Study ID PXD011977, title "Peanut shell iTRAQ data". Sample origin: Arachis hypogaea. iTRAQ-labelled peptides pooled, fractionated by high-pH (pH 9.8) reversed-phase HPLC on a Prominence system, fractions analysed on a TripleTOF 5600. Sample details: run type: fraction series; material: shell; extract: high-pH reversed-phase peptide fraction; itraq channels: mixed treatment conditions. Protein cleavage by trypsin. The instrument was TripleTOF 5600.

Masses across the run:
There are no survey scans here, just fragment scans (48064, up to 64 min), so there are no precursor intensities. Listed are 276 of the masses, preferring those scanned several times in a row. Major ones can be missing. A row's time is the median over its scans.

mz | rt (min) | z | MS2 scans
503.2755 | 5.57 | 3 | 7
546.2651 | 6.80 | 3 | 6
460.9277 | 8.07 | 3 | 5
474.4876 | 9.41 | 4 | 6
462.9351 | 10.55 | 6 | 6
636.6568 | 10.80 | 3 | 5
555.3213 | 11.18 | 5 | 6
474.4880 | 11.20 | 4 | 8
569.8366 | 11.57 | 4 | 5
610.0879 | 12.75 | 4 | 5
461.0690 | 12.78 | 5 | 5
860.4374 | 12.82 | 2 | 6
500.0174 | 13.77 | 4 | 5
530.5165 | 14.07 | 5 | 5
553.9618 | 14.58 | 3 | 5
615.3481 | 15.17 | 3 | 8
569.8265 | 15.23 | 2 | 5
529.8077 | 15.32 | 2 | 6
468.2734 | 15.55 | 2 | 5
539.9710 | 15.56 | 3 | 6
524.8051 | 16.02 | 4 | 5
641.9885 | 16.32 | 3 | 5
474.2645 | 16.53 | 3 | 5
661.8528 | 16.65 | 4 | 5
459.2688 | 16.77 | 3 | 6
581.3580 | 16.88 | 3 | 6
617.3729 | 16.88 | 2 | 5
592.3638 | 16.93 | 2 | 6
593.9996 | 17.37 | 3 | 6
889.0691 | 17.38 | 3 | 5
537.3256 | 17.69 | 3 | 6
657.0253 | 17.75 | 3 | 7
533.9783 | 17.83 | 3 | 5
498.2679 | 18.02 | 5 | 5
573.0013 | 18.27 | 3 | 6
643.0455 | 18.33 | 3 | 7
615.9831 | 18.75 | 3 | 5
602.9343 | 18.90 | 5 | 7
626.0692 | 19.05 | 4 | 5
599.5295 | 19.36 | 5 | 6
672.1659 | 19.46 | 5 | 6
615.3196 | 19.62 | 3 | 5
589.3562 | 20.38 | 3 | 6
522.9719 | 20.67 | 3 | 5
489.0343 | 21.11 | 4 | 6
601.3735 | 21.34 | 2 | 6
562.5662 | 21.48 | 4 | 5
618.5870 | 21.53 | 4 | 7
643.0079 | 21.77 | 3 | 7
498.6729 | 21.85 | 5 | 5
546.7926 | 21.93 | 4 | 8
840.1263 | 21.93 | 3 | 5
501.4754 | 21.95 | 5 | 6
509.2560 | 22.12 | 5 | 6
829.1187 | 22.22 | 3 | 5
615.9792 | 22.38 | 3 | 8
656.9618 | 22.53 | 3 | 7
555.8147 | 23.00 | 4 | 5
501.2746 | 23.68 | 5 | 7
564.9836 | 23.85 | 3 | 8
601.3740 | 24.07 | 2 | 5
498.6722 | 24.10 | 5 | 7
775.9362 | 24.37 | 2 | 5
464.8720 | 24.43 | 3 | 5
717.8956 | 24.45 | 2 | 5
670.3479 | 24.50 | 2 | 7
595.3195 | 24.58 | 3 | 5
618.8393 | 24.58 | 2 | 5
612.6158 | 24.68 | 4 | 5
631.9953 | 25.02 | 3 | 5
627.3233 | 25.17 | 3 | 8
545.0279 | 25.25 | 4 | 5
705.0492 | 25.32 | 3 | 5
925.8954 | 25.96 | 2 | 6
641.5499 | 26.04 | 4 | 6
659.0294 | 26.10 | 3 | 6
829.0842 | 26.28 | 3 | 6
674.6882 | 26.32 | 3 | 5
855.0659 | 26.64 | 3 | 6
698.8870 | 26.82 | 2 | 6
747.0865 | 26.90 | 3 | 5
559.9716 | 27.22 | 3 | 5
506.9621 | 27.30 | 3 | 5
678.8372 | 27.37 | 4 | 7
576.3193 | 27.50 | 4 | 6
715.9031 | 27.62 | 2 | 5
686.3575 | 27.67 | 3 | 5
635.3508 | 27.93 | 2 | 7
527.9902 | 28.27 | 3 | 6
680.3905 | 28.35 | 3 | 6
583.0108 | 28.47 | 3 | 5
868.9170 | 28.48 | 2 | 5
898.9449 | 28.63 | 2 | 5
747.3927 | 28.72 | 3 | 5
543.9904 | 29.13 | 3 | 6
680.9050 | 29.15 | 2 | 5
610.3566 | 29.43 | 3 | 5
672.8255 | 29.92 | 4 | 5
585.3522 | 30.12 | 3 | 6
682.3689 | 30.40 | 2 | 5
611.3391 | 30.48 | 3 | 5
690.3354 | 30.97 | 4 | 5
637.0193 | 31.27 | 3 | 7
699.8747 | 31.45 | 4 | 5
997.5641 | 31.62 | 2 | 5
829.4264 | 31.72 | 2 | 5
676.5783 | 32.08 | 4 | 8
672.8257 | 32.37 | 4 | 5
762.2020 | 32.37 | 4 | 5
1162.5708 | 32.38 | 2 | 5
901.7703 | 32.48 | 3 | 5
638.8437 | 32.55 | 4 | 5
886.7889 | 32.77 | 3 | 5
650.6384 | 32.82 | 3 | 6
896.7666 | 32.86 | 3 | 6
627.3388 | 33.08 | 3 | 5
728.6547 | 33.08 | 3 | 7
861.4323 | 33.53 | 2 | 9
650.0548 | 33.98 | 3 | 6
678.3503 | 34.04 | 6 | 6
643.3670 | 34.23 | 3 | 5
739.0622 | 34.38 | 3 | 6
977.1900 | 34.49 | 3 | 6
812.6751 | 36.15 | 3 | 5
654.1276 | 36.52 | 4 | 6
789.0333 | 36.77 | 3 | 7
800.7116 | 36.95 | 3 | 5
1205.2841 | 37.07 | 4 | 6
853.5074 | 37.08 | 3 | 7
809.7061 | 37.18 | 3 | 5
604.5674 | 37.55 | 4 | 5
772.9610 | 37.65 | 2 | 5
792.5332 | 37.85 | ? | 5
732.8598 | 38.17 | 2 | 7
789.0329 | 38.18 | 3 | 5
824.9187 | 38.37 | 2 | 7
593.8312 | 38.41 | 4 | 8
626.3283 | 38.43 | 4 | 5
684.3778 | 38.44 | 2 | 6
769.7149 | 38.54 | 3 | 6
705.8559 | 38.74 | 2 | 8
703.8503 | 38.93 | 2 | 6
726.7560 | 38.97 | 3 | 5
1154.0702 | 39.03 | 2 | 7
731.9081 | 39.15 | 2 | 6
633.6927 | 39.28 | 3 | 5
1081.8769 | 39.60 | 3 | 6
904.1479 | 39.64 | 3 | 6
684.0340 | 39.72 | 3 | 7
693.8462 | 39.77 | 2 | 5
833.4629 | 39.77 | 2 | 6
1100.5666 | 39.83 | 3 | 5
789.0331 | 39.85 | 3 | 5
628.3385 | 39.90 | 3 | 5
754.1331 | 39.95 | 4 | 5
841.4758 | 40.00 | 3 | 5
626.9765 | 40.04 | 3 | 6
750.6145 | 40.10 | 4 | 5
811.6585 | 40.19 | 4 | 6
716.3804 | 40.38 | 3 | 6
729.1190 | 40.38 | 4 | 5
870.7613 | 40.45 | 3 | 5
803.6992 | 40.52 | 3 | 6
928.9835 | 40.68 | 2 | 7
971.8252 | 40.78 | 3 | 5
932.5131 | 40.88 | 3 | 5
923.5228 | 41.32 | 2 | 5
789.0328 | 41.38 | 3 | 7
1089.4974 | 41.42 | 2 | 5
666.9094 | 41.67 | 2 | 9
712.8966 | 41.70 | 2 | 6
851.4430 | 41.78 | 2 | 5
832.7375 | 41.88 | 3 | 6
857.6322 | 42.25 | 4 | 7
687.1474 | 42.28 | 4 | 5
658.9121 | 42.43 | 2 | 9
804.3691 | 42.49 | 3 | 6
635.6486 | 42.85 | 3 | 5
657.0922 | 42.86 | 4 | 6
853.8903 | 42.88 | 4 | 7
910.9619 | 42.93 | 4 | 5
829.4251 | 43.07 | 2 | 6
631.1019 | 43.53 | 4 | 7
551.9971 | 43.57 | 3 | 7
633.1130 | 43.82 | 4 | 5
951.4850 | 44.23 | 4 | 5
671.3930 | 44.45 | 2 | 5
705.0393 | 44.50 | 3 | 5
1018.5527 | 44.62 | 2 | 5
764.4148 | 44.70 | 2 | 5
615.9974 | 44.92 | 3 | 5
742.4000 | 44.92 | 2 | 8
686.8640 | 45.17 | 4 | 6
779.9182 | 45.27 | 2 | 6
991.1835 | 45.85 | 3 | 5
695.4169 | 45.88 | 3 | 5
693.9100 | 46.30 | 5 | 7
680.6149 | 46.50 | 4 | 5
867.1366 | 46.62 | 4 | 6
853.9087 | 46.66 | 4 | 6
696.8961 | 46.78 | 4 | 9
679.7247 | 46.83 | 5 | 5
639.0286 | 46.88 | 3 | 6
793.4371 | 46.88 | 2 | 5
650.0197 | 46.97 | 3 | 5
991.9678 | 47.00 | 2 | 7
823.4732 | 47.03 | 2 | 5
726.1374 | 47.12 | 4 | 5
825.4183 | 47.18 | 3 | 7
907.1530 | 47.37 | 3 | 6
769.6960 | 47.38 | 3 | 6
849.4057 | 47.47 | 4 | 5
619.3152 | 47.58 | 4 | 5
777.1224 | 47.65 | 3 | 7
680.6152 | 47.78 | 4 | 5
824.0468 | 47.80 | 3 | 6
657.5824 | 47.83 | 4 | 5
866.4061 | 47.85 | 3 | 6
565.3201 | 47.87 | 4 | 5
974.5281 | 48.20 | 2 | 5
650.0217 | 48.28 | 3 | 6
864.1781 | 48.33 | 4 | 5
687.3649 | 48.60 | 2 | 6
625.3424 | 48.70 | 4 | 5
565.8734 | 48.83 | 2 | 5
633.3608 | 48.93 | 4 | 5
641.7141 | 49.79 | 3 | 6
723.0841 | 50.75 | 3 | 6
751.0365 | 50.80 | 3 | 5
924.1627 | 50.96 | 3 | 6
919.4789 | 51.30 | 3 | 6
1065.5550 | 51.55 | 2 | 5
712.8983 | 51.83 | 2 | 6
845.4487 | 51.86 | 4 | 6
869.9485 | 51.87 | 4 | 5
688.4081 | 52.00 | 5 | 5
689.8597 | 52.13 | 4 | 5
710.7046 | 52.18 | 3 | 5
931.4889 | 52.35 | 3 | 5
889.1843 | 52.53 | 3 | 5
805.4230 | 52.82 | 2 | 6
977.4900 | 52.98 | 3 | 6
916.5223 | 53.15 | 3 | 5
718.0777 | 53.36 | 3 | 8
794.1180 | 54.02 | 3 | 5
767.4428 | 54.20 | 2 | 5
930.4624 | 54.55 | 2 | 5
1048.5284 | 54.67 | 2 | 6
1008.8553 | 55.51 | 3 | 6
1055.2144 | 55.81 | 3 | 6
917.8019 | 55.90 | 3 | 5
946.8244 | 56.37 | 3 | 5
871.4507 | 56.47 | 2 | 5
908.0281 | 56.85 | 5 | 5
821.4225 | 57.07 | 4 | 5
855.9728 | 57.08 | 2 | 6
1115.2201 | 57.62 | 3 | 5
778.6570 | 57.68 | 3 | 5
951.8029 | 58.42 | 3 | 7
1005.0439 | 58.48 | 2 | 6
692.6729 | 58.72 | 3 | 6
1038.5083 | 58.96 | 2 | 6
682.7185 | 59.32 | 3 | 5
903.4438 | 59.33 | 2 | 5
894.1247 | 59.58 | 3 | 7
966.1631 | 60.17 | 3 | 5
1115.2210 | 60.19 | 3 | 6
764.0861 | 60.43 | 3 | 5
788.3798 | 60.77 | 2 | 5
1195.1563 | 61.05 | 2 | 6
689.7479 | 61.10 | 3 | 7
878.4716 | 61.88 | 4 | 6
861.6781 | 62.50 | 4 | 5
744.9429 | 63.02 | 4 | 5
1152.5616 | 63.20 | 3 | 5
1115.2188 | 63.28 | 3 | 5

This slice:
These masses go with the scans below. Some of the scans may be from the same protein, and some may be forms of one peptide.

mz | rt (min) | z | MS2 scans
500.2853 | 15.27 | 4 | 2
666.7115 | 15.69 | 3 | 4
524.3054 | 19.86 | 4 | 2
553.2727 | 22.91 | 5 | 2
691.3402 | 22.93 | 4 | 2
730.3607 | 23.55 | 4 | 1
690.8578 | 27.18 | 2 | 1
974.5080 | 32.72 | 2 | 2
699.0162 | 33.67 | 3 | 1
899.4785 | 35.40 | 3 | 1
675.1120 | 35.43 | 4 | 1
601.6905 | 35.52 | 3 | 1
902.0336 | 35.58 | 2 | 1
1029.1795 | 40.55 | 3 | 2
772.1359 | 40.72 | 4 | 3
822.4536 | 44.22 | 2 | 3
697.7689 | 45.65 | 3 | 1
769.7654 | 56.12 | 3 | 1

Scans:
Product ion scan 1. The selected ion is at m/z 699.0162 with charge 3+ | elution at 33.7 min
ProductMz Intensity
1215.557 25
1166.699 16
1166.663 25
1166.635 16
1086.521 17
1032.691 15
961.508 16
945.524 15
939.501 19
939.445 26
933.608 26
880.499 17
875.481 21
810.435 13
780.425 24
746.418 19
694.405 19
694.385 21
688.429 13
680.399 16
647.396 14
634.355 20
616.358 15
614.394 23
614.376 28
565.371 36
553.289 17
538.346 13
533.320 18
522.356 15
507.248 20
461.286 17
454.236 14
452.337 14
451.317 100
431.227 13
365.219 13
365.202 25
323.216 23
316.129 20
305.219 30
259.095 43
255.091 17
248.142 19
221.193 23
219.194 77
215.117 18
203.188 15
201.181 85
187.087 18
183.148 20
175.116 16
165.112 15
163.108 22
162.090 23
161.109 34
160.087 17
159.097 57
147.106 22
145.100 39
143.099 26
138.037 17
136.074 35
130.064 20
Peaks accounted for:
ion	m/z
y1 +K[iTRAQ8plex]	451.317
y2 +N	565.371
y3 +E	694.405
y4 +W	880.499
b2 +[iTRAQ8plex]-TM[Oxidation]	553.289
b5 +WAE	939.445
b6 +F	1086.521
b7 +E	1215.557
Interpretation: [iTRAQ8plex]-TM[Oxidation]WAEFEWENK[iTRAQ8plex]
ID confidence: 0.99
Source protein: Coatomer subunit beta (Ahy_A09g046749, A0A445BQU1)

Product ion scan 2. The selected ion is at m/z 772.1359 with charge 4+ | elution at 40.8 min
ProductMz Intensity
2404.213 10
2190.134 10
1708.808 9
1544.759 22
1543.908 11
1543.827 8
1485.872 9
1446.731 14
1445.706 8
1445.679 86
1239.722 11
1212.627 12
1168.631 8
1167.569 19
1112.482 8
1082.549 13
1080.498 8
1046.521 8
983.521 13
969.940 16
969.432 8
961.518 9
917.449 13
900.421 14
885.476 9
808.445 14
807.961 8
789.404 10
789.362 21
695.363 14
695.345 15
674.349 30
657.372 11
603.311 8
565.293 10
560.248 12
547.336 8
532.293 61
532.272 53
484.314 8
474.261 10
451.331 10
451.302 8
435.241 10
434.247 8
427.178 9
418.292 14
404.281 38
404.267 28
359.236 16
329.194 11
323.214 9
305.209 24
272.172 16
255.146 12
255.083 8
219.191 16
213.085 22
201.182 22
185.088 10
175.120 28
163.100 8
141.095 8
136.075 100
Peaks accounted for:
ion	m/z
y1 +R	175.120
y3 +AI	359.236
y4 +D	474.261
y5 +E	603.311
y6 +A	674.349
y7 +D	789.362
y8 +Q	917.449
y9 +Y	1080.498
b1 +[iTRAQ8plex]-V	404.281
b9	1239.722
b11 +FV	1485.872
b12^2 +E	807.961
y8-NH3	900.421
imm Y	136.075
Interpretation: [iTRAQ8plex]-VPPRPPGYAFVEFEDYQDAEDAIR
ID confidence: 0.99
Source protein: RRM domain-containing protein (Ahy_A06g027043, A0A445CMI3)

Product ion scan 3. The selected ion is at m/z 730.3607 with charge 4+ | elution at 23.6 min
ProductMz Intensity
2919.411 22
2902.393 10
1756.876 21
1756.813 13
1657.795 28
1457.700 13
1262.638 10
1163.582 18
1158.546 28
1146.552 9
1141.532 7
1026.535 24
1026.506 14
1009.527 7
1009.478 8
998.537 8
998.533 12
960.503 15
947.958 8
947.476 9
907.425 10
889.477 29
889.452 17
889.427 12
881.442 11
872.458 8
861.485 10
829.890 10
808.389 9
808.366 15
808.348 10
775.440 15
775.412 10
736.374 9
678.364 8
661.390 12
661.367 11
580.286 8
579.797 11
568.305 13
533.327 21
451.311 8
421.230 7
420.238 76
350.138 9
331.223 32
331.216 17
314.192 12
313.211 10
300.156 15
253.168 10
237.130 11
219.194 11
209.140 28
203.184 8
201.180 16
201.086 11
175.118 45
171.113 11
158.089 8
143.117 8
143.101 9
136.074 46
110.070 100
Peaks accounted for:
ion	m/z
y1 +R	175.118
y2 +R	331.223
b1 +[iTRAQ8plex]-D	420.238
b2 +L	533.327
b3 +Q	661.390
b4 +N	775.412
b5 +N	889.477
b6 +H	1026.535
b7 +H	1163.582
b8 +V	1262.638
b13^2	881.442
y1-NH3	158.089
y2-H2O	313.211
y2-NH3	314.192
b5-NH3	872.458
b7-NH3	1146.552
a6	998.533
int VA-CO	143.117
int VA	171.113
int AE	201.086
int VAE	300.156
imm H	110.070
imm Y	136.074
Interpretation: [iTRAQ8plex]-DLQNNHHVAEIADYAVSEYNRR
ID confidence: 0.99
Source protein: Cystatin domain-containing protein (Ahy_B04g069555, A0A444ZCY5)

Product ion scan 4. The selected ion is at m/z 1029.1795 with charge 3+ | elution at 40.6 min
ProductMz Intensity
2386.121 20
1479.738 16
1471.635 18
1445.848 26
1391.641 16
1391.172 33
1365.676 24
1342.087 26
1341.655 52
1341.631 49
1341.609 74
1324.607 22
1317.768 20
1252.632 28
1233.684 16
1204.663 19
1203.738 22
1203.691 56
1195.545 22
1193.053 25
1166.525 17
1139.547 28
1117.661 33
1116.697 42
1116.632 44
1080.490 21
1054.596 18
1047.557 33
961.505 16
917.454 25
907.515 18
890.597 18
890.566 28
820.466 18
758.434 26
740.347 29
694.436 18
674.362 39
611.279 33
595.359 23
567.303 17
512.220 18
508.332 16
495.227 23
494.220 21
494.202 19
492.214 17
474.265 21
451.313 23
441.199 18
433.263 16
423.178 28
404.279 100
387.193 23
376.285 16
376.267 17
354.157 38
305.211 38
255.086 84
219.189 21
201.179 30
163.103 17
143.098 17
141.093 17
The same neutral mass as scan 2, in a different charge state and at about the same time. Recurring here: that scan's b1, y4 and y9.
Peaks accounted for:
ion	m/z
y4	474.265
y9	1080.490
y10 +D	1195.545
y12 +FE	1471.635
y20^2	1166.525
y23^2 +PPR	1341.631
b1 +[iTRAQ8plex]-V	404.279
b22-NH3^2	1391.172
a1	376.285
cleaved tag	305.211
Interpretation: [iTRAQ8plex]-VPPRPPGYAFVEFEDYQDAEDAIR
ID confidence: 0.90
Source protein: RRM domain-containing protein (Ahy_A06g027043, A0A445CMI3)

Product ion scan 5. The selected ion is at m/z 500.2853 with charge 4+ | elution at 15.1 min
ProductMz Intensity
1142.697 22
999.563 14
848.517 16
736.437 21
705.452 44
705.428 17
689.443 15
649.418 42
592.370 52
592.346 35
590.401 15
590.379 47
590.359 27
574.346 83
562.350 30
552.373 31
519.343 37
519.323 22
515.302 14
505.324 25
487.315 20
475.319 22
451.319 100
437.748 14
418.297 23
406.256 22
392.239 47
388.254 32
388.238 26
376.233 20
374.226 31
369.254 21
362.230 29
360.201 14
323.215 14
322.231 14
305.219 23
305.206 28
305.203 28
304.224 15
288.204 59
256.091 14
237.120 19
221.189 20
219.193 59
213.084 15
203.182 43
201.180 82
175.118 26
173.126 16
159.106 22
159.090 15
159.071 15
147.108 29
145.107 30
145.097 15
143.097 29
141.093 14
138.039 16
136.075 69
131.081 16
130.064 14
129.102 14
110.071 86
Peaks accounted for:
ion	m/z
y1 +K[iTRAQ8plex]	451.319
y2 +T	552.373
y3 +P	649.418
y4 +S	736.437
b1 +[iTRAQ8plex]-S	392.239
b2 +I	505.324
b3 +S	592.370
b4 +I	705.452
b2-H2O	487.315
b3-H2O	574.346
Interpretation: [iTRAQ8plex]-SISIVGGADGTSPTK[iTRAQ8plex]
ID confidence: 0.99
Source protein: PITH domain-containing protein (Ahy_B10g100503, A0A444WX18)

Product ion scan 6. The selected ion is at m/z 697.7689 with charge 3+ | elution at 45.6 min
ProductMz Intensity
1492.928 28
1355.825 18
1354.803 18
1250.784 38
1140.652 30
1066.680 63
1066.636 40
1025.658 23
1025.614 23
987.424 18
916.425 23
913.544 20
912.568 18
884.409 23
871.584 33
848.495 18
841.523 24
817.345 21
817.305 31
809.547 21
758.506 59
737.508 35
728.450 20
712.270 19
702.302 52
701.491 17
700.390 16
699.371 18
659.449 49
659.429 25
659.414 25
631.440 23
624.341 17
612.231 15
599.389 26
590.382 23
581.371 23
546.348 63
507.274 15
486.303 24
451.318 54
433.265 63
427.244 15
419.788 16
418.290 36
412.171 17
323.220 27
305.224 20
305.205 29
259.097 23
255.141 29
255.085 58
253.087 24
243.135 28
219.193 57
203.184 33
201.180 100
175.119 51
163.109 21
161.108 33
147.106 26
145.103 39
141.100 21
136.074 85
Peaks accounted for:
ion	m/z
y1 +R	175.119
y4 +ITP	486.303
y5 +L	599.389
y7 +LE	841.523
y8 +A	912.568
y10 +DI	1140.652
y12 +TI	1354.803
b1 +[iTRAQ8plex]-K[iTRAQ8plex]	737.508
b2^2 +T	419.788
b4 +ID	1066.680
b5^2 +I	590.382
b6 +A	1250.784
b8 +LE	1492.928
y2-NH3	255.141
y5-H2O	581.371
Interpretation: [iTRAQ8plex]-K[iTRAQ8plex]TIDIALELITPR
ID confidence: 0.99
Source protein: Coatomer subunit beta (Ahy_A09g046749, A0A445BQU1)

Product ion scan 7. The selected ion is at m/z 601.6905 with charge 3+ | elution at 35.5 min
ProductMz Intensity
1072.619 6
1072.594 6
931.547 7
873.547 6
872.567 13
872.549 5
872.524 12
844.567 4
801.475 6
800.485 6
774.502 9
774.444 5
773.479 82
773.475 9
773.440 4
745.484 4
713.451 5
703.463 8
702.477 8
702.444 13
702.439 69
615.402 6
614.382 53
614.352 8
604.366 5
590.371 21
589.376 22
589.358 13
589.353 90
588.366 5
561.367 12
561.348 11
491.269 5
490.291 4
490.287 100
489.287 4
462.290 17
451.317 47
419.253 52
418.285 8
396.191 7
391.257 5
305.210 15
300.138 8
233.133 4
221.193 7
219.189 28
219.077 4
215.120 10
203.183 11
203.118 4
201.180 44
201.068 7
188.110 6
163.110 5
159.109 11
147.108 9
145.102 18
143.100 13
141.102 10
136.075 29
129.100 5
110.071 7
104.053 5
Peaks accounted for:
ion	m/z
y1 +K[iTRAQ8plex]	451.317
y2 +Y	614.382
y3 +V	713.451
y4 +S	800.485
b1 +[iTRAQ8plex]-N	419.253
b2 +A	490.291
b3 +V	589.358
b4 +L	702.444
b5 +A	773.479
b6 +V	872.549
b8-H2O	1072.619
a1	391.257
a2	462.290
a3	561.367
a5	745.484
imm M	104.053
imm Y	136.075
cleaved tag	305.210
Interpretation: [iTRAQ8plex]-NAVLAVMSVYK[iTRAQ8plex]
ID confidence: 0.99
Source protein: Coatomer subunit beta (Ahy_A09g046749, A0A445BQU1)

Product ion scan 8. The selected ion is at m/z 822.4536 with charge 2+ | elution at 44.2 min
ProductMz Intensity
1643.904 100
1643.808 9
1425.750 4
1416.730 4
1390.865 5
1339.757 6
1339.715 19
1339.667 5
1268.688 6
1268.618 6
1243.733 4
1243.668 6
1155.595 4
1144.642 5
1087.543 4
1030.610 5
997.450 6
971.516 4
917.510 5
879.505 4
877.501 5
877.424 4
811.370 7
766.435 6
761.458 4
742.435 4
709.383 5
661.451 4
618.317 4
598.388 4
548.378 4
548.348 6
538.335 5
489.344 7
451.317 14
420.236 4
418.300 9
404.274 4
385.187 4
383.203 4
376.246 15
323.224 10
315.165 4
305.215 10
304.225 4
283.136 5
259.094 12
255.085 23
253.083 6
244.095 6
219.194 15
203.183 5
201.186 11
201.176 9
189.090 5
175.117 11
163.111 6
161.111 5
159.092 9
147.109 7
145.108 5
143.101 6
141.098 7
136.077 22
Peaks accounted for:
ion	m/z
y1 +R	175.117
y5	618.317
y6^2 +F	383.203
y9 +NYL	1155.595
y10 +I	1268.688
b1 +[iTRAQ8plex]-A	376.246
b2 +I	489.344
b4 +NY	766.435
precursor	1643.904
imm Y	136.077
cleaved tag	305.215
Interpretation: [iTRAQ8plex]-AINYLFTNIDR
ID confidence: 0.90
Source protein: Coatomer subunit beta (Ahy_A09g046749, A0A445BQU1)

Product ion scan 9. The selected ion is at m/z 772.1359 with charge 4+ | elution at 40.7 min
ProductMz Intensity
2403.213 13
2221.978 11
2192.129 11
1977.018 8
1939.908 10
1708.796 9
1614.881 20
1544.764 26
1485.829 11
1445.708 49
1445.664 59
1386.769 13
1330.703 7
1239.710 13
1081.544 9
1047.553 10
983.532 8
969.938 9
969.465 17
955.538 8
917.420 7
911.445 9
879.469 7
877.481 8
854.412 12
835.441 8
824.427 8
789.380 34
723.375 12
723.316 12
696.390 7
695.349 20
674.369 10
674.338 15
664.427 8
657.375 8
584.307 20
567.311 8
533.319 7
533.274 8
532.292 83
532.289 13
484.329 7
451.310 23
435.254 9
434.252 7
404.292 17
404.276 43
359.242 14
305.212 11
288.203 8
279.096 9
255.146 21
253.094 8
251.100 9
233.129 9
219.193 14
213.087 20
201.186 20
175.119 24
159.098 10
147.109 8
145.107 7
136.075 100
The same precursor as scan 2 and at about the same time. The peaks in common include scan 2's b1, b9, y1, y3, y6 and y7.
Peaks accounted for:
ion	m/z
y1 +R	175.119
y2 +I	288.203
y3 +A	359.242
y6 +AED	674.338
y7 +D	789.380
y8 +Q	917.420
b1 +[iTRAQ8plex]-V	404.276
b9	1239.710
b10 +F	1386.769
b11 +V	1485.829
b12 +E	1614.881
imm Y	136.075
cleaved tag	305.212
Interpretation: [iTRAQ8plex]-VPPRPPGYAFVEFEDYQDAEDAIR
ID confidence: 0.90
Source protein: RRM domain-containing protein (Ahy_A06g027043, A0A445CMI3)

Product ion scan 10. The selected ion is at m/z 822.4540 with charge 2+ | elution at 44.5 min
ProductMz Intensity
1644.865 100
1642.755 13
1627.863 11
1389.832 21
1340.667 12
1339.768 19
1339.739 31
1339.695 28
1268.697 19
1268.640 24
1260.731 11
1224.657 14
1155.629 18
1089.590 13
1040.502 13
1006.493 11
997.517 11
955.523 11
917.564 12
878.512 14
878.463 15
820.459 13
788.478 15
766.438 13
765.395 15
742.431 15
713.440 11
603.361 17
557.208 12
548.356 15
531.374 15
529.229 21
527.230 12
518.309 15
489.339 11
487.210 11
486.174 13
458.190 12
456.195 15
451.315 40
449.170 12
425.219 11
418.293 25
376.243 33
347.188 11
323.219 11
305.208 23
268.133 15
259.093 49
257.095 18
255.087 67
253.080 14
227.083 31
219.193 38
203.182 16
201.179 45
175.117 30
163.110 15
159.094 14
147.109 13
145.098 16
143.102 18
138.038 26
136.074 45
Same precursor as scan 8 and at about the same time. Recurring here: that scan's b1, b2, b4 and y1.
Peaks accounted for:
ion	m/z
y1 +R	175.117
y6	765.395
y7 +L	878.463
y10 +INY	1268.640
b1 +[iTRAQ8plex]-A	376.243
b2 +I	489.339
b3 +N	603.361
b4 +Y	766.438
b8-NH3	1224.657
imm Y	136.074
cleaved tag	305.208
Interpretation: [iTRAQ8plex]-AINYLFTNIDR
ID confidence: 0.98
Source protein: Coatomer subunit beta (Ahy_A09g046749, A0A445BQU1)

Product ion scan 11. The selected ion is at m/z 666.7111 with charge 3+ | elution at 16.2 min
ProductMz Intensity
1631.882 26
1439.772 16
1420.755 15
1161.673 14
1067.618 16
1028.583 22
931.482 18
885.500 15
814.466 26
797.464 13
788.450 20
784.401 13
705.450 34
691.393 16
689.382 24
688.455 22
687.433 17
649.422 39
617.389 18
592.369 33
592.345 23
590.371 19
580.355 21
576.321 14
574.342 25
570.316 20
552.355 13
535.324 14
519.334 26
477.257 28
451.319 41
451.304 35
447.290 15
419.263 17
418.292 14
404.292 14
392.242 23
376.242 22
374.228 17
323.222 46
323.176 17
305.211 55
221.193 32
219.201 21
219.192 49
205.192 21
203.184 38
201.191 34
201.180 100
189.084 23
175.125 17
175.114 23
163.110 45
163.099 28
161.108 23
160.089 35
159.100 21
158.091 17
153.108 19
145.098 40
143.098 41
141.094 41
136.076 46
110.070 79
Same neutral mass as scan 5, in a different charge state. Shared peaks include that scan's b1, b3, b4, y1 and y3.
Peaks accounted for:
ion	m/z
y1 +K[iTRAQ8plex]	451.319
y2 +T	552.355
y3 +P	649.422
b1 +[iTRAQ8plex]-S	392.242
b3 +IS	592.369
b4 +I	705.450
b3-H2O	574.342
b4-H2O	687.433
Interpretation: [iTRAQ8plex]-SISIVGGADGTSPTK[iTRAQ8plex]
ID confidence: 0.90
Source protein: PITH domain-containing protein (Ahy_B10g100503, A0A444WX18)

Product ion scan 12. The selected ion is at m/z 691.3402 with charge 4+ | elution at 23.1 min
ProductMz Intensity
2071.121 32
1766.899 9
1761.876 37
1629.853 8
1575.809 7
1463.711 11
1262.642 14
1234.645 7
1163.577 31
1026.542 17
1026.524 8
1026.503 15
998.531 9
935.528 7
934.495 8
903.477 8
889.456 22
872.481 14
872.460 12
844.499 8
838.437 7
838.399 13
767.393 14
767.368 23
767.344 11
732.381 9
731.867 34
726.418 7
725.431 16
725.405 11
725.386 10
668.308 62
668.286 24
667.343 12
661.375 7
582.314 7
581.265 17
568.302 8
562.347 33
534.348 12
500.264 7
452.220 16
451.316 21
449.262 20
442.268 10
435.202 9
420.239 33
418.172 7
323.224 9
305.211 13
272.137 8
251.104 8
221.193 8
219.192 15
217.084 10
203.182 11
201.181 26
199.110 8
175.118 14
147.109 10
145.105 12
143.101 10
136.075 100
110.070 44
Relative to scan 3, this peptide measures about 156.08 Da lighter. Recurring here: scan 3's b1, b3, b5, b6, b7, b8 and y1.
Peaks accounted for:
ion	m/z
y1 +R	175.118
y3 +YN	452.220
y4 +E	581.265
y5 +S	668.308
y6 +V	767.368
y7 +A	838.399
b1 +[iTRAQ8plex]-D	420.239
b3 +LQ	661.375
b5 +NN	889.456
b6 +H	1026.524
b7 +H	1163.577
b8 +V	1262.642
b9^2 +A	667.343
b10^2 +E	731.867
b11 +I	1575.809
b13 +AD	1761.876
y2-NH3	272.137
y3-NH3	435.202
a6	998.531
a8	1234.645
imm H	110.070
imm Y	136.075
cleaved tag	305.211
Interpretation: [iTRAQ8plex]-DLQNNHHVAEIADYAVSEYNR
ID confidence: 0.99
Source protein: Cystatin domain-containing protein (Ahy_B04g069555, A0A444ZCY5)

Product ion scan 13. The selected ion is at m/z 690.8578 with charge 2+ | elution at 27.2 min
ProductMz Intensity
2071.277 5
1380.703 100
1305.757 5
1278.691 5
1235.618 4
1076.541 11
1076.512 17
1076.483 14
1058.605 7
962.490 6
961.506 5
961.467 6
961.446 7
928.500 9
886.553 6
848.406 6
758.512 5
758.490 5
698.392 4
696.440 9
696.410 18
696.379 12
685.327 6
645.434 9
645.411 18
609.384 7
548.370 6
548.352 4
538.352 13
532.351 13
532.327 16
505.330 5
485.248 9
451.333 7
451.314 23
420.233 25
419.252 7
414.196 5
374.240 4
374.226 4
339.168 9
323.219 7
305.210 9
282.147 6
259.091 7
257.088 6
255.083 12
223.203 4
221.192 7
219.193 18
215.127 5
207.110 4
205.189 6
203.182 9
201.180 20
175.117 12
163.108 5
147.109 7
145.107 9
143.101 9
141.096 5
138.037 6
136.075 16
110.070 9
Peaks accounted for:
ion	m/z
y1 +R	175.117
y3 +FY	485.248
y5 +AE	685.327
y6 +Y	848.406
y7 +L	961.467
b1 +[iTRAQ8plex]-D	420.233
b3 +LY	696.379
a2	505.330
precursor	1380.703
imm Y	136.075
cleaved tag	305.210
Interpretation: [iTRAQ8plex]-DLYAEFYR
ID confidence: 0.90
Source protein: Cullin-1 (Ahy_A05g022378, A0A445D0L5)
Another precursor seems to contribute: [iTRAQ8plex]-NLILQGDATFSASK[iTRAQ8plex]/3 at m/z 691.72, with y1 451.314, y3 609.384, y4 696.410, b5 886.553, b7 1058.605

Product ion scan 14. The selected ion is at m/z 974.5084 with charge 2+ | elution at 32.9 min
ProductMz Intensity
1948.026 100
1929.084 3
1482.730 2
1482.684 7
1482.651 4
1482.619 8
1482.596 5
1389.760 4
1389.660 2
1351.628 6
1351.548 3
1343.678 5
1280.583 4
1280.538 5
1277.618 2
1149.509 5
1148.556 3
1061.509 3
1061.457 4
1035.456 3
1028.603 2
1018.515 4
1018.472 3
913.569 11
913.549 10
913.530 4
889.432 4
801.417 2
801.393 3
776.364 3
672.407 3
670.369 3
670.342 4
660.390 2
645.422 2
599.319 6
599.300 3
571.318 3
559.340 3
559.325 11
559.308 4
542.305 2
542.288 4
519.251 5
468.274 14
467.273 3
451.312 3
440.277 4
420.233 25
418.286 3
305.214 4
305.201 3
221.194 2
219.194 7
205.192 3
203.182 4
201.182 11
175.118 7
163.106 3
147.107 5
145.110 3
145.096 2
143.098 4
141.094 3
Peaks accounted for:
ion	m/z
y1 +R	175.118
y5	559.325
y6 +I	672.407
y8 +LQ	913.549
y11 +WED	1343.678
b1 +[iTRAQ8plex]-N[Deamidated]	420.233
b6	1035.456
b7 +L	1148.556
y5-NH3	542.288
cleaved tag	305.214
Interpretation: [iTRAQ8plex]-N[Deamidated]GQWEDLQIPSSIR
ID confidence: 0.99
Source protein: Diacylglycerol kinase (Ahy_A08g039720, A0A445BX33)

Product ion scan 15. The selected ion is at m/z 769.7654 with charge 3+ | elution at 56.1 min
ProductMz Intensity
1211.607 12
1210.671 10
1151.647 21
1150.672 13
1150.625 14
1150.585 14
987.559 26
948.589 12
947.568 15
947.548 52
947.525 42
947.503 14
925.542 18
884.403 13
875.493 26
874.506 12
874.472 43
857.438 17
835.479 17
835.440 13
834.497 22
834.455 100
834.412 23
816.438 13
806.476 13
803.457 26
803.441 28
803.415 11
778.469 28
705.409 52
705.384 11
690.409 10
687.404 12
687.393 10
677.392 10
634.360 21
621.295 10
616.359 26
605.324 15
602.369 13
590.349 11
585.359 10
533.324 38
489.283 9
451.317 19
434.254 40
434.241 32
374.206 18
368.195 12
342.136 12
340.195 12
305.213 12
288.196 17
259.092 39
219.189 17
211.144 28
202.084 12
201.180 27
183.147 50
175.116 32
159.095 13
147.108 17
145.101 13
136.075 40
Peaks accounted for:
ion	m/z
y1 +R	175.116
y4 +NSL	489.283
y5 +L	602.369
y7 +NS	803.441
y8 +A	874.472
y9 +L	987.559
y10 +Y	1150.625
b1 +[iTRAQ8plex]-E	434.254
b2 +V	533.324
b3 +T	634.360
b4 +A	705.409
b5 +E	834.455
b6 +L	947.525
y8-NH3	857.438
b3-H2O	616.359
b4-H2O	687.393
b5-H2O	816.438
int LP-CO	183.147
int NS	202.084
int LP	211.144
int PIY	374.206
imm Y	136.075
cleaved tag	305.213
Interpretation: [iTRAQ8plex]-EVTAELPIYLANSLNSLR
ID confidence: 0.99
Source protein: threonine synthase (Ahy_B08g094345, A0A444Y8N8)

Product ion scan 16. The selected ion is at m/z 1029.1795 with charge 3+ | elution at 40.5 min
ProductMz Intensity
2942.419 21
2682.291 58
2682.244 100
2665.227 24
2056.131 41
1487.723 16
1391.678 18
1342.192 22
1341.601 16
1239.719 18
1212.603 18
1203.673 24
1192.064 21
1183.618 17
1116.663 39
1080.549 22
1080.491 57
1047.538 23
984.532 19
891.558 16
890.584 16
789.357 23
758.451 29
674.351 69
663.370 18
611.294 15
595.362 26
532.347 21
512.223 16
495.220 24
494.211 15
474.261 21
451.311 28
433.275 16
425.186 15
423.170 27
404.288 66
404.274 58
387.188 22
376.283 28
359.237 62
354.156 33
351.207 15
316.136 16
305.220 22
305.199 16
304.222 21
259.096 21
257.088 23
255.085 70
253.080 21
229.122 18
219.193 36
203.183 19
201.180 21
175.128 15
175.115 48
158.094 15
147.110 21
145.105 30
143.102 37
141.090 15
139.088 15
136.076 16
The same precursor as scan 4 and at about the same time. Shared peaks include that scan's b1, y4 and y9.
Peaks accounted for:
ion	m/z
y3 +AIR	359.237
y4 +D	474.261
y6 +AE	674.351
y9 +YQD	1080.491
y23	2682.244
y23^2	1341.601
b1 +[iTRAQ8plex]-V	404.288
b9	1239.719
y1-NH3	158.094
y4-NH3^2	229.122
y23-NH3	2665.227
a1	376.283
imm Y	136.076
Interpretation: [iTRAQ8plex]-VPPRPPGYAFVEFEDYQDAEDAIR
ID confidence: 0.90
Source protein: RRM domain-containing protein (Ahy_A06g027043, A0A445CMI3)

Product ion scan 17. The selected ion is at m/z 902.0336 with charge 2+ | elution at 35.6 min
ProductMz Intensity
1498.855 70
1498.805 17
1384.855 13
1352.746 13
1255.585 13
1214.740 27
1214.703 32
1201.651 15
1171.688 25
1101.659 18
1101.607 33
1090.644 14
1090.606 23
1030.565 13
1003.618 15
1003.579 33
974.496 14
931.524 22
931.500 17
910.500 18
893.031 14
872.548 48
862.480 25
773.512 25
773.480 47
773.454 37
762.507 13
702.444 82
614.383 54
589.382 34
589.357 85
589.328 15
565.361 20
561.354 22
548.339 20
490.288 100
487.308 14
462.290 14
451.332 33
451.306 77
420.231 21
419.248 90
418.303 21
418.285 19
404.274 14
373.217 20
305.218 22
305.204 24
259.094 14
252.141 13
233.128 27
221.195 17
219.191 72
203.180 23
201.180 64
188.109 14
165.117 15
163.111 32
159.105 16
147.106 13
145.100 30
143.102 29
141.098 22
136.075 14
Same neutral mass as scan 7, at another charge and at about the same time. Recurring here: that scan's b1, b2, b3, b4, b5, b6 and y2.
Peaks accounted for:
ion	m/z
y2 +YK[iTRAQ8plex]	614.383
y5 +MSV	931.524
y6 +V	1030.565
y7 +A	1101.607
y8 +L	1214.703
b1 +[iTRAQ8plex]-N	419.248
b2 +A	490.288
b3 +V	589.357
b4 +L	702.444
b5 +A	773.480
b6 +V	872.548
b7 +M	1003.579
b8 +S	1090.606
b10 +VY	1352.746
b9-H2O	1171.688
a2	462.290
a3	561.354
precursor-H2O^2	893.031
imm Y	136.075
Interpretation: [iTRAQ8plex]-NAVLAVMSVYK[iTRAQ8plex]
ID confidence: 0.99
Source protein: Coatomer subunit beta (Ahy_A09g046749, A0A445BQU1)

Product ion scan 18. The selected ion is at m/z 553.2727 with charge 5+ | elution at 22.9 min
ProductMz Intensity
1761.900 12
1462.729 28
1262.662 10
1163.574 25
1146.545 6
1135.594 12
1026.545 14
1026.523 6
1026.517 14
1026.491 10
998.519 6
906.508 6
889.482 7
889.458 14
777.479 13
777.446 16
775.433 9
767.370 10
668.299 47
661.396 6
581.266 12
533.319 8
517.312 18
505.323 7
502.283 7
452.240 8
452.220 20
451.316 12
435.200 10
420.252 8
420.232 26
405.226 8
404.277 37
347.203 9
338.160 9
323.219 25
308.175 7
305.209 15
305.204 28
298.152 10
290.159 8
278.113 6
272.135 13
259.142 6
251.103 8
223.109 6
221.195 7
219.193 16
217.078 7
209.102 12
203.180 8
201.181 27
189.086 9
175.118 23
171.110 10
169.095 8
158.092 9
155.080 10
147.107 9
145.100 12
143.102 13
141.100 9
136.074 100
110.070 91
The same neutral mass as scan 12, at another charge and at about the same time. Shared peaks include scan 12's b7, b8, b13, y1, y3, y4, y5 and y6.
Peaks accounted for:
ion	m/z
y1 +R	175.118
y3 +YN	452.220
y4 +E	581.266
y5 +S	668.299
y6 +V	767.370
b1 +[iTRAQ8plex]-D	420.232
b2 +L	533.319
b4 +QN	775.433
b5 +N	889.458
b6 +H	1026.523
b7 +H	1163.574
b8 +V	1262.662
b10 +AE	1462.729
b13 +IAD	1761.900
y1-NH3	158.092
y2-NH3	272.135
y3-NH3	435.200
b7-NH3	1146.545
a2	505.323
a7	1135.594
int YN	278.113
imm H	110.070
imm Y	136.074
cleaved tag	305.209
Interpretation: [iTRAQ8plex]-DLQNNHHVAEIADYAVSEYNR
ID confidence: 0.99
Source protein: Cystatin domain-containing protein (Ahy_B04g069555, A0A444ZCY5)

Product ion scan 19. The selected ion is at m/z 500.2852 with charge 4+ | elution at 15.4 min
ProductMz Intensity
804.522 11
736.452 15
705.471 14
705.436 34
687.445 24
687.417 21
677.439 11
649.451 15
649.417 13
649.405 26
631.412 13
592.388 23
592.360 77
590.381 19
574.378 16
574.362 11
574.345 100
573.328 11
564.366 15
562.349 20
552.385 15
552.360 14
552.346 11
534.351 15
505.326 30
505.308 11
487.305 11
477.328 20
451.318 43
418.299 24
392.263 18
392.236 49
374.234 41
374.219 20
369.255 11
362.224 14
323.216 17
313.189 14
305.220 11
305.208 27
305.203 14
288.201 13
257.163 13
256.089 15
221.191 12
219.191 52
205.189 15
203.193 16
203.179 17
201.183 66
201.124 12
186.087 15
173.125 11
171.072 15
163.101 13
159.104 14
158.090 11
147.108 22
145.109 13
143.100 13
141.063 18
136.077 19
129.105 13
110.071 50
Same neutral mass as scan 11, in a different charge state. Shared peaks include that scan's b3, b4, y1, y2 and y3.
Peaks accounted for:
ion	m/z
y1 +K[iTRAQ8plex]	451.318
y2 +T	552.360
y3 +P	649.417
y4 +S	736.452
b2 +[iTRAQ8plex]-SI	505.326
b3 +S	592.360
b4 +I	705.436
b5 +V	804.522
y2-H2O	534.351
y3-H2O	631.412
b3-H2O	574.345
b4-H2O	687.445
a2	477.328
a3	564.366
int GGA	186.087
Interpretation: [iTRAQ8plex]-SISIVGGADGTSPTK[iTRAQ8plex]
ID confidence: 0.99
Source protein: PITH domain-containing protein (Ahy_B10g100503, A0A444WX18)

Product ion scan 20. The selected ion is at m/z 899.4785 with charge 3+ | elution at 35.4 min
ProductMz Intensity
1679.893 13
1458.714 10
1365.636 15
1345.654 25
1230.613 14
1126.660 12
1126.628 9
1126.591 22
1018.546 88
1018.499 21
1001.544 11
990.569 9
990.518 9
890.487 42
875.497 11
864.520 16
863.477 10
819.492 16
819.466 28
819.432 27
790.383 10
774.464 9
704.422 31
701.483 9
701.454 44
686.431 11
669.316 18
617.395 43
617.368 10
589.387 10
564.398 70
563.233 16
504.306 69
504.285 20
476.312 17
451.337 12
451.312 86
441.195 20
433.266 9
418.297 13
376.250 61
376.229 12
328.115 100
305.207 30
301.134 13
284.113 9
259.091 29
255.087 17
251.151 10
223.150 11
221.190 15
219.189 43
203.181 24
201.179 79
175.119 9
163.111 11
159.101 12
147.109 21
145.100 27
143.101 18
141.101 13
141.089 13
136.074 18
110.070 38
Peaks accounted for:
ion	m/z
y1 +K[iTRAQ8plex]	451.312
y2 +L	564.398
y3 +H	701.454
y4 +Y	864.520
y6 +DF	1126.628
y11	1679.893
b1 +[iTRAQ8plex]-A	376.250
b2 +Q	504.306
b3 +I	617.395
b4 +S	704.422
a2	476.312
a3	589.387
int PDD	328.115
int PDDL	441.195
imm H	110.070
imm Y	136.074
Interpretation: [iTRAQ8plex]-AQISNAQPDDLIDFYHLK[iTRAQ8plex]
ID confidence: 0.99
Source protein: Coatomer subunit beta (Ahy_A09g046749, A0A445BQU1)

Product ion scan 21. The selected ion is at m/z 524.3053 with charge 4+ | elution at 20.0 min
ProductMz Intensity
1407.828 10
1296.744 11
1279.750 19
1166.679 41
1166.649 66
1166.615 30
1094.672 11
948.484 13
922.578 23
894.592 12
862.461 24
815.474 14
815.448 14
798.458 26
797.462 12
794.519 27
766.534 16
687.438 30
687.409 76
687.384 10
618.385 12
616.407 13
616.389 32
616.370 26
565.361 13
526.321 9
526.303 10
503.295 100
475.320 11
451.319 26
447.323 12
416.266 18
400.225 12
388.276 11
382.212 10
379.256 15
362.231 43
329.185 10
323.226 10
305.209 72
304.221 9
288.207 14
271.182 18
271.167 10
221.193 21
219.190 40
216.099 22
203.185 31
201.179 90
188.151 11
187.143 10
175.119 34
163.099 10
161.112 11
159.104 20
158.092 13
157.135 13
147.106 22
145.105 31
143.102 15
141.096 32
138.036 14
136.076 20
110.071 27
Peaks accounted for:
ion	m/z
y1 +R	175.119
y2 +I	288.207
y3 +Q	416.266
y4 +S	503.295
y5 +L	616.370
y6 +A	687.409
y7 +Q	815.474
b1 +[iTRAQ8plex]-G	362.231
b2 +K[iTRAQ8plex]	794.519
b3 +Q	922.578
b4^2 +E	526.321
b5 +D	1166.649
b6 +L	1279.750
b7 +Q	1407.828
y1-NH3	158.092
y7-H2O	797.462
y7-NH3	798.458
a2	766.534
a3	894.592
int LSQ	329.185
Interpretation: [iTRAQ8plex]-GK[iTRAQ8plex]QEDLQALSQIR
ID confidence: 0.99
Source protein: NERD domain-containing protein (Ahy_A05g024892, A0A445D712)

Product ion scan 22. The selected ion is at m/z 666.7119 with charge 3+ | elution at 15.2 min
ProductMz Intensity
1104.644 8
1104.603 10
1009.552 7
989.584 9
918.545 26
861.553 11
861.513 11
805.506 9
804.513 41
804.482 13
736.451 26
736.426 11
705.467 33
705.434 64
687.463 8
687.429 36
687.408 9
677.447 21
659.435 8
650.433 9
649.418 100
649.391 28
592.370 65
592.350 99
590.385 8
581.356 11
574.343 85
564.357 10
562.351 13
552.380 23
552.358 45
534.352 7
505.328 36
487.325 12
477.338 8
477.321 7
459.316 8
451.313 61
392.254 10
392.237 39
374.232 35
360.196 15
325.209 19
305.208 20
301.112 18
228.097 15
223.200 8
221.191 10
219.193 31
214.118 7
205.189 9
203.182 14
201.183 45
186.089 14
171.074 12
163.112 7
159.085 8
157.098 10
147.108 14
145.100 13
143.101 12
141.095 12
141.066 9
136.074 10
The same neutral mass as scan 5, at another charge and at about the same time. The peaks in common include scan 5's b1, b2, b3, y1, y3 and y4.
Peaks accounted for:
ion	m/z
y1 +K[iTRAQ8plex]	451.313
y2 +T	552.358
y3 +P	649.418
y3^2	325.209
y4 +S	736.451
y7 +DGT	1009.552
b1 +[iTRAQ8plex]-S	392.237
b2 +I	505.328
b3 +S	592.370
b4 +I	705.434
b5 +V	804.513
b6 +G	861.513
b7 +G	918.545
b8 +A	989.584
b9 +D	1104.603
y2-H2O	534.352
b2-H2O	487.325
b3-H2O	574.343
b4-H2O	687.429
a2	477.338
a3	564.357
a4	677.447
int VGG	214.118
int GGAD	301.112
cleaved tag	305.208
Interpretation: [iTRAQ8plex]-SISIVGGADGTSPTK[iTRAQ8plex]
ID confidence: 0.99
Source protein: PITH domain-containing protein (Ahy_B10g100503, A0A444WX18)

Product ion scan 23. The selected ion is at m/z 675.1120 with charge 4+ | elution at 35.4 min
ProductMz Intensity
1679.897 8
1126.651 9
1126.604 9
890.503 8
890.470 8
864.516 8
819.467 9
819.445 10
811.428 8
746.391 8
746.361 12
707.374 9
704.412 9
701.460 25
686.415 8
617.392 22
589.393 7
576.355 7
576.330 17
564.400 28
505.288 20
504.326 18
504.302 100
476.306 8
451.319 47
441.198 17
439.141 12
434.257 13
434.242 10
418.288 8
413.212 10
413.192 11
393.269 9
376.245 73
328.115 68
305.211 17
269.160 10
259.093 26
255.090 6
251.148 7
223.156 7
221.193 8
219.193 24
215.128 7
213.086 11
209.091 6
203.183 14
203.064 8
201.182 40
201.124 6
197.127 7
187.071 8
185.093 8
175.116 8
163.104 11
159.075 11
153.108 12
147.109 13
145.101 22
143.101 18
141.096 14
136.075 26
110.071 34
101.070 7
Against scan 20, this peptide measures about 1.01 Da heavier. Recurring here: scan 20's b3, b4, y1, y2, y3, y4, y6 and y11.
Peaks accounted for:
ion	m/z
y1 +K[iTRAQ8plex]	451.319
y2 +L	564.400
y3 +H	701.460
y4 +Y	864.516
y6 +DF	1126.604
y11	1679.897
b1 +[iTRAQ8plex]-A	376.245
b2 +Q	504.302
b3 +I	617.392
b4 +S	704.412
b5 +N[Deamidated]	819.445
b6 +A	890.503
b4-H2O	686.415
a2	476.306
a3	589.393
int N[Deamidated]A-CO	159.075
int PD-CO	185.093
int N[Deamidated]A	187.071
int IS	201.124
int SN[Deamidated]	203.064
int PD	213.086
int HL-CO	223.156
int HL	251.148
int PDD	328.115
int PDDL	441.198
imm Q	101.070
imm H	110.071
imm Y	136.075
cleaved tag	305.211
Interpretation: [iTRAQ8plex]-AQISN[Deamidated]AQPDDLIDFYHLK[iTRAQ8plex]
ID confidence: 0.98
Source protein: Coatomer subunit beta (Ahy_A09g046749, A0A445BQU1)

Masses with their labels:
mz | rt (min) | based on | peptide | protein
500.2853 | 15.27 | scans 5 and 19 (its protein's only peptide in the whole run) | [iTRAQ8plex]-SISIVGGADGTSPTK[iTRAQ8plex] | PITH domain-containing protein (A0A444WX18) (rests on one peptide)
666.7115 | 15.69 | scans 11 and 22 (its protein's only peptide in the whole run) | [iTRAQ8plex]-SISIVGGADGTSPTK[iTRAQ8plex] | PITH domain-containing protein (A0A444WX18) (rests on one peptide)
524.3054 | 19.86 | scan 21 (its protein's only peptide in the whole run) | [iTRAQ8plex]-GK[iTRAQ8plex]QEDLQALSQIR | NERD domain-containing protein (A0A445D712) (rests on one peptide)
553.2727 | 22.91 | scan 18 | [iTRAQ8plex]-DLQNNHHVAEIADYAVSEYNR | Cystatin domain-containing protein (A0A444ZCY5)
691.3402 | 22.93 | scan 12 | [iTRAQ8plex]-DLQNNHHVAEIADYAVSEYNR | Cystatin domain-containing protein (A0A444ZCY5)
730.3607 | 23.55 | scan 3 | [iTRAQ8plex]-DLQNNHHVAEIADYAVSEYNRR | Cystatin domain-containing protein (A0A444ZCY5)
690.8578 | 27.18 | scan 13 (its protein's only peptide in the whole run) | [iTRAQ8plex]-DLYAEFYR | Cullin-1 (A0A445D0L5) (rests on one peptide)
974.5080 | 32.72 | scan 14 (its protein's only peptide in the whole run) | [iTRAQ8plex]-N[Deamidated]GQWEDLQIPSSIR | Diacylglycerol kinase (A0A445BX33) (rests on one peptide)
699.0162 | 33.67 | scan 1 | [iTRAQ8plex]-TM[Oxidation]WAEFEWENK[iTRAQ8plex] | Coatomer subunit beta (A0A445BQU1)
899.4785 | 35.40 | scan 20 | [iTRAQ8plex]-AQISNAQPDDLIDFYHLK[iTRAQ8plex] | Coatomer subunit beta (A0A445BQU1)
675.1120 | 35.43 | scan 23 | [iTRAQ8plex]-AQISN[Deamidated]AQPDDLIDFYHLK[iTRAQ8plex] | Coatomer subunit beta (A0A445BQU1)
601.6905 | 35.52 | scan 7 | [iTRAQ8plex]-NAVLAVMSVYK[iTRAQ8plex] | Coatomer subunit beta (A0A445BQU1)
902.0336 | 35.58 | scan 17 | [iTRAQ8plex]-NAVLAVMSVYK[iTRAQ8plex] | Coatomer subunit beta (A0A445BQU1)
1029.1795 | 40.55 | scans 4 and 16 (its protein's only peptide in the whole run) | [iTRAQ8plex]-VPPRPPGYAFVEFEDYQDAEDAIR | RRM domain-containing protein (A0A445CMI3) (rests on one peptide)
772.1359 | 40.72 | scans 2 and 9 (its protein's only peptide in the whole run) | [iTRAQ8plex]-VPPRPPGYAFVEFEDYQDAEDAIR | RRM domain-containing protein (A0A445CMI3) (rests on one peptide)
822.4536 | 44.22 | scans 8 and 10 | [iTRAQ8plex]-AINYLFTNIDR | Coatomer subunit beta (A0A445BQU1)
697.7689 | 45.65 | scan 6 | [iTRAQ8plex]-K[iTRAQ8plex]TIDIALELITPR | Coatomer subunit beta (A0A445BQU1)
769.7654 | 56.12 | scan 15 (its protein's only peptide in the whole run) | [iTRAQ8plex]-EVTAELPIYLANSLNSLR | threonine synthase (A0A444Y8N8) (rests on one peptide)

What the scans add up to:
- Scans 1, 6, 7, 8, 10, 17, 20 and 23: 5 peptides of Coatomer subunit beta (Ahy_A09g046749, A0A445BQU1). These scans cover residues 150-160, 203-213, 335-347, 664-681 and 845-855 of its 951 residues.
- Scans 3, 12 and 18: 2 peptides of Cystatin domain-containing protein (Ahy_B04g069555, A0A444ZCY5). These scans cover residues 35-56 of its 465 residues.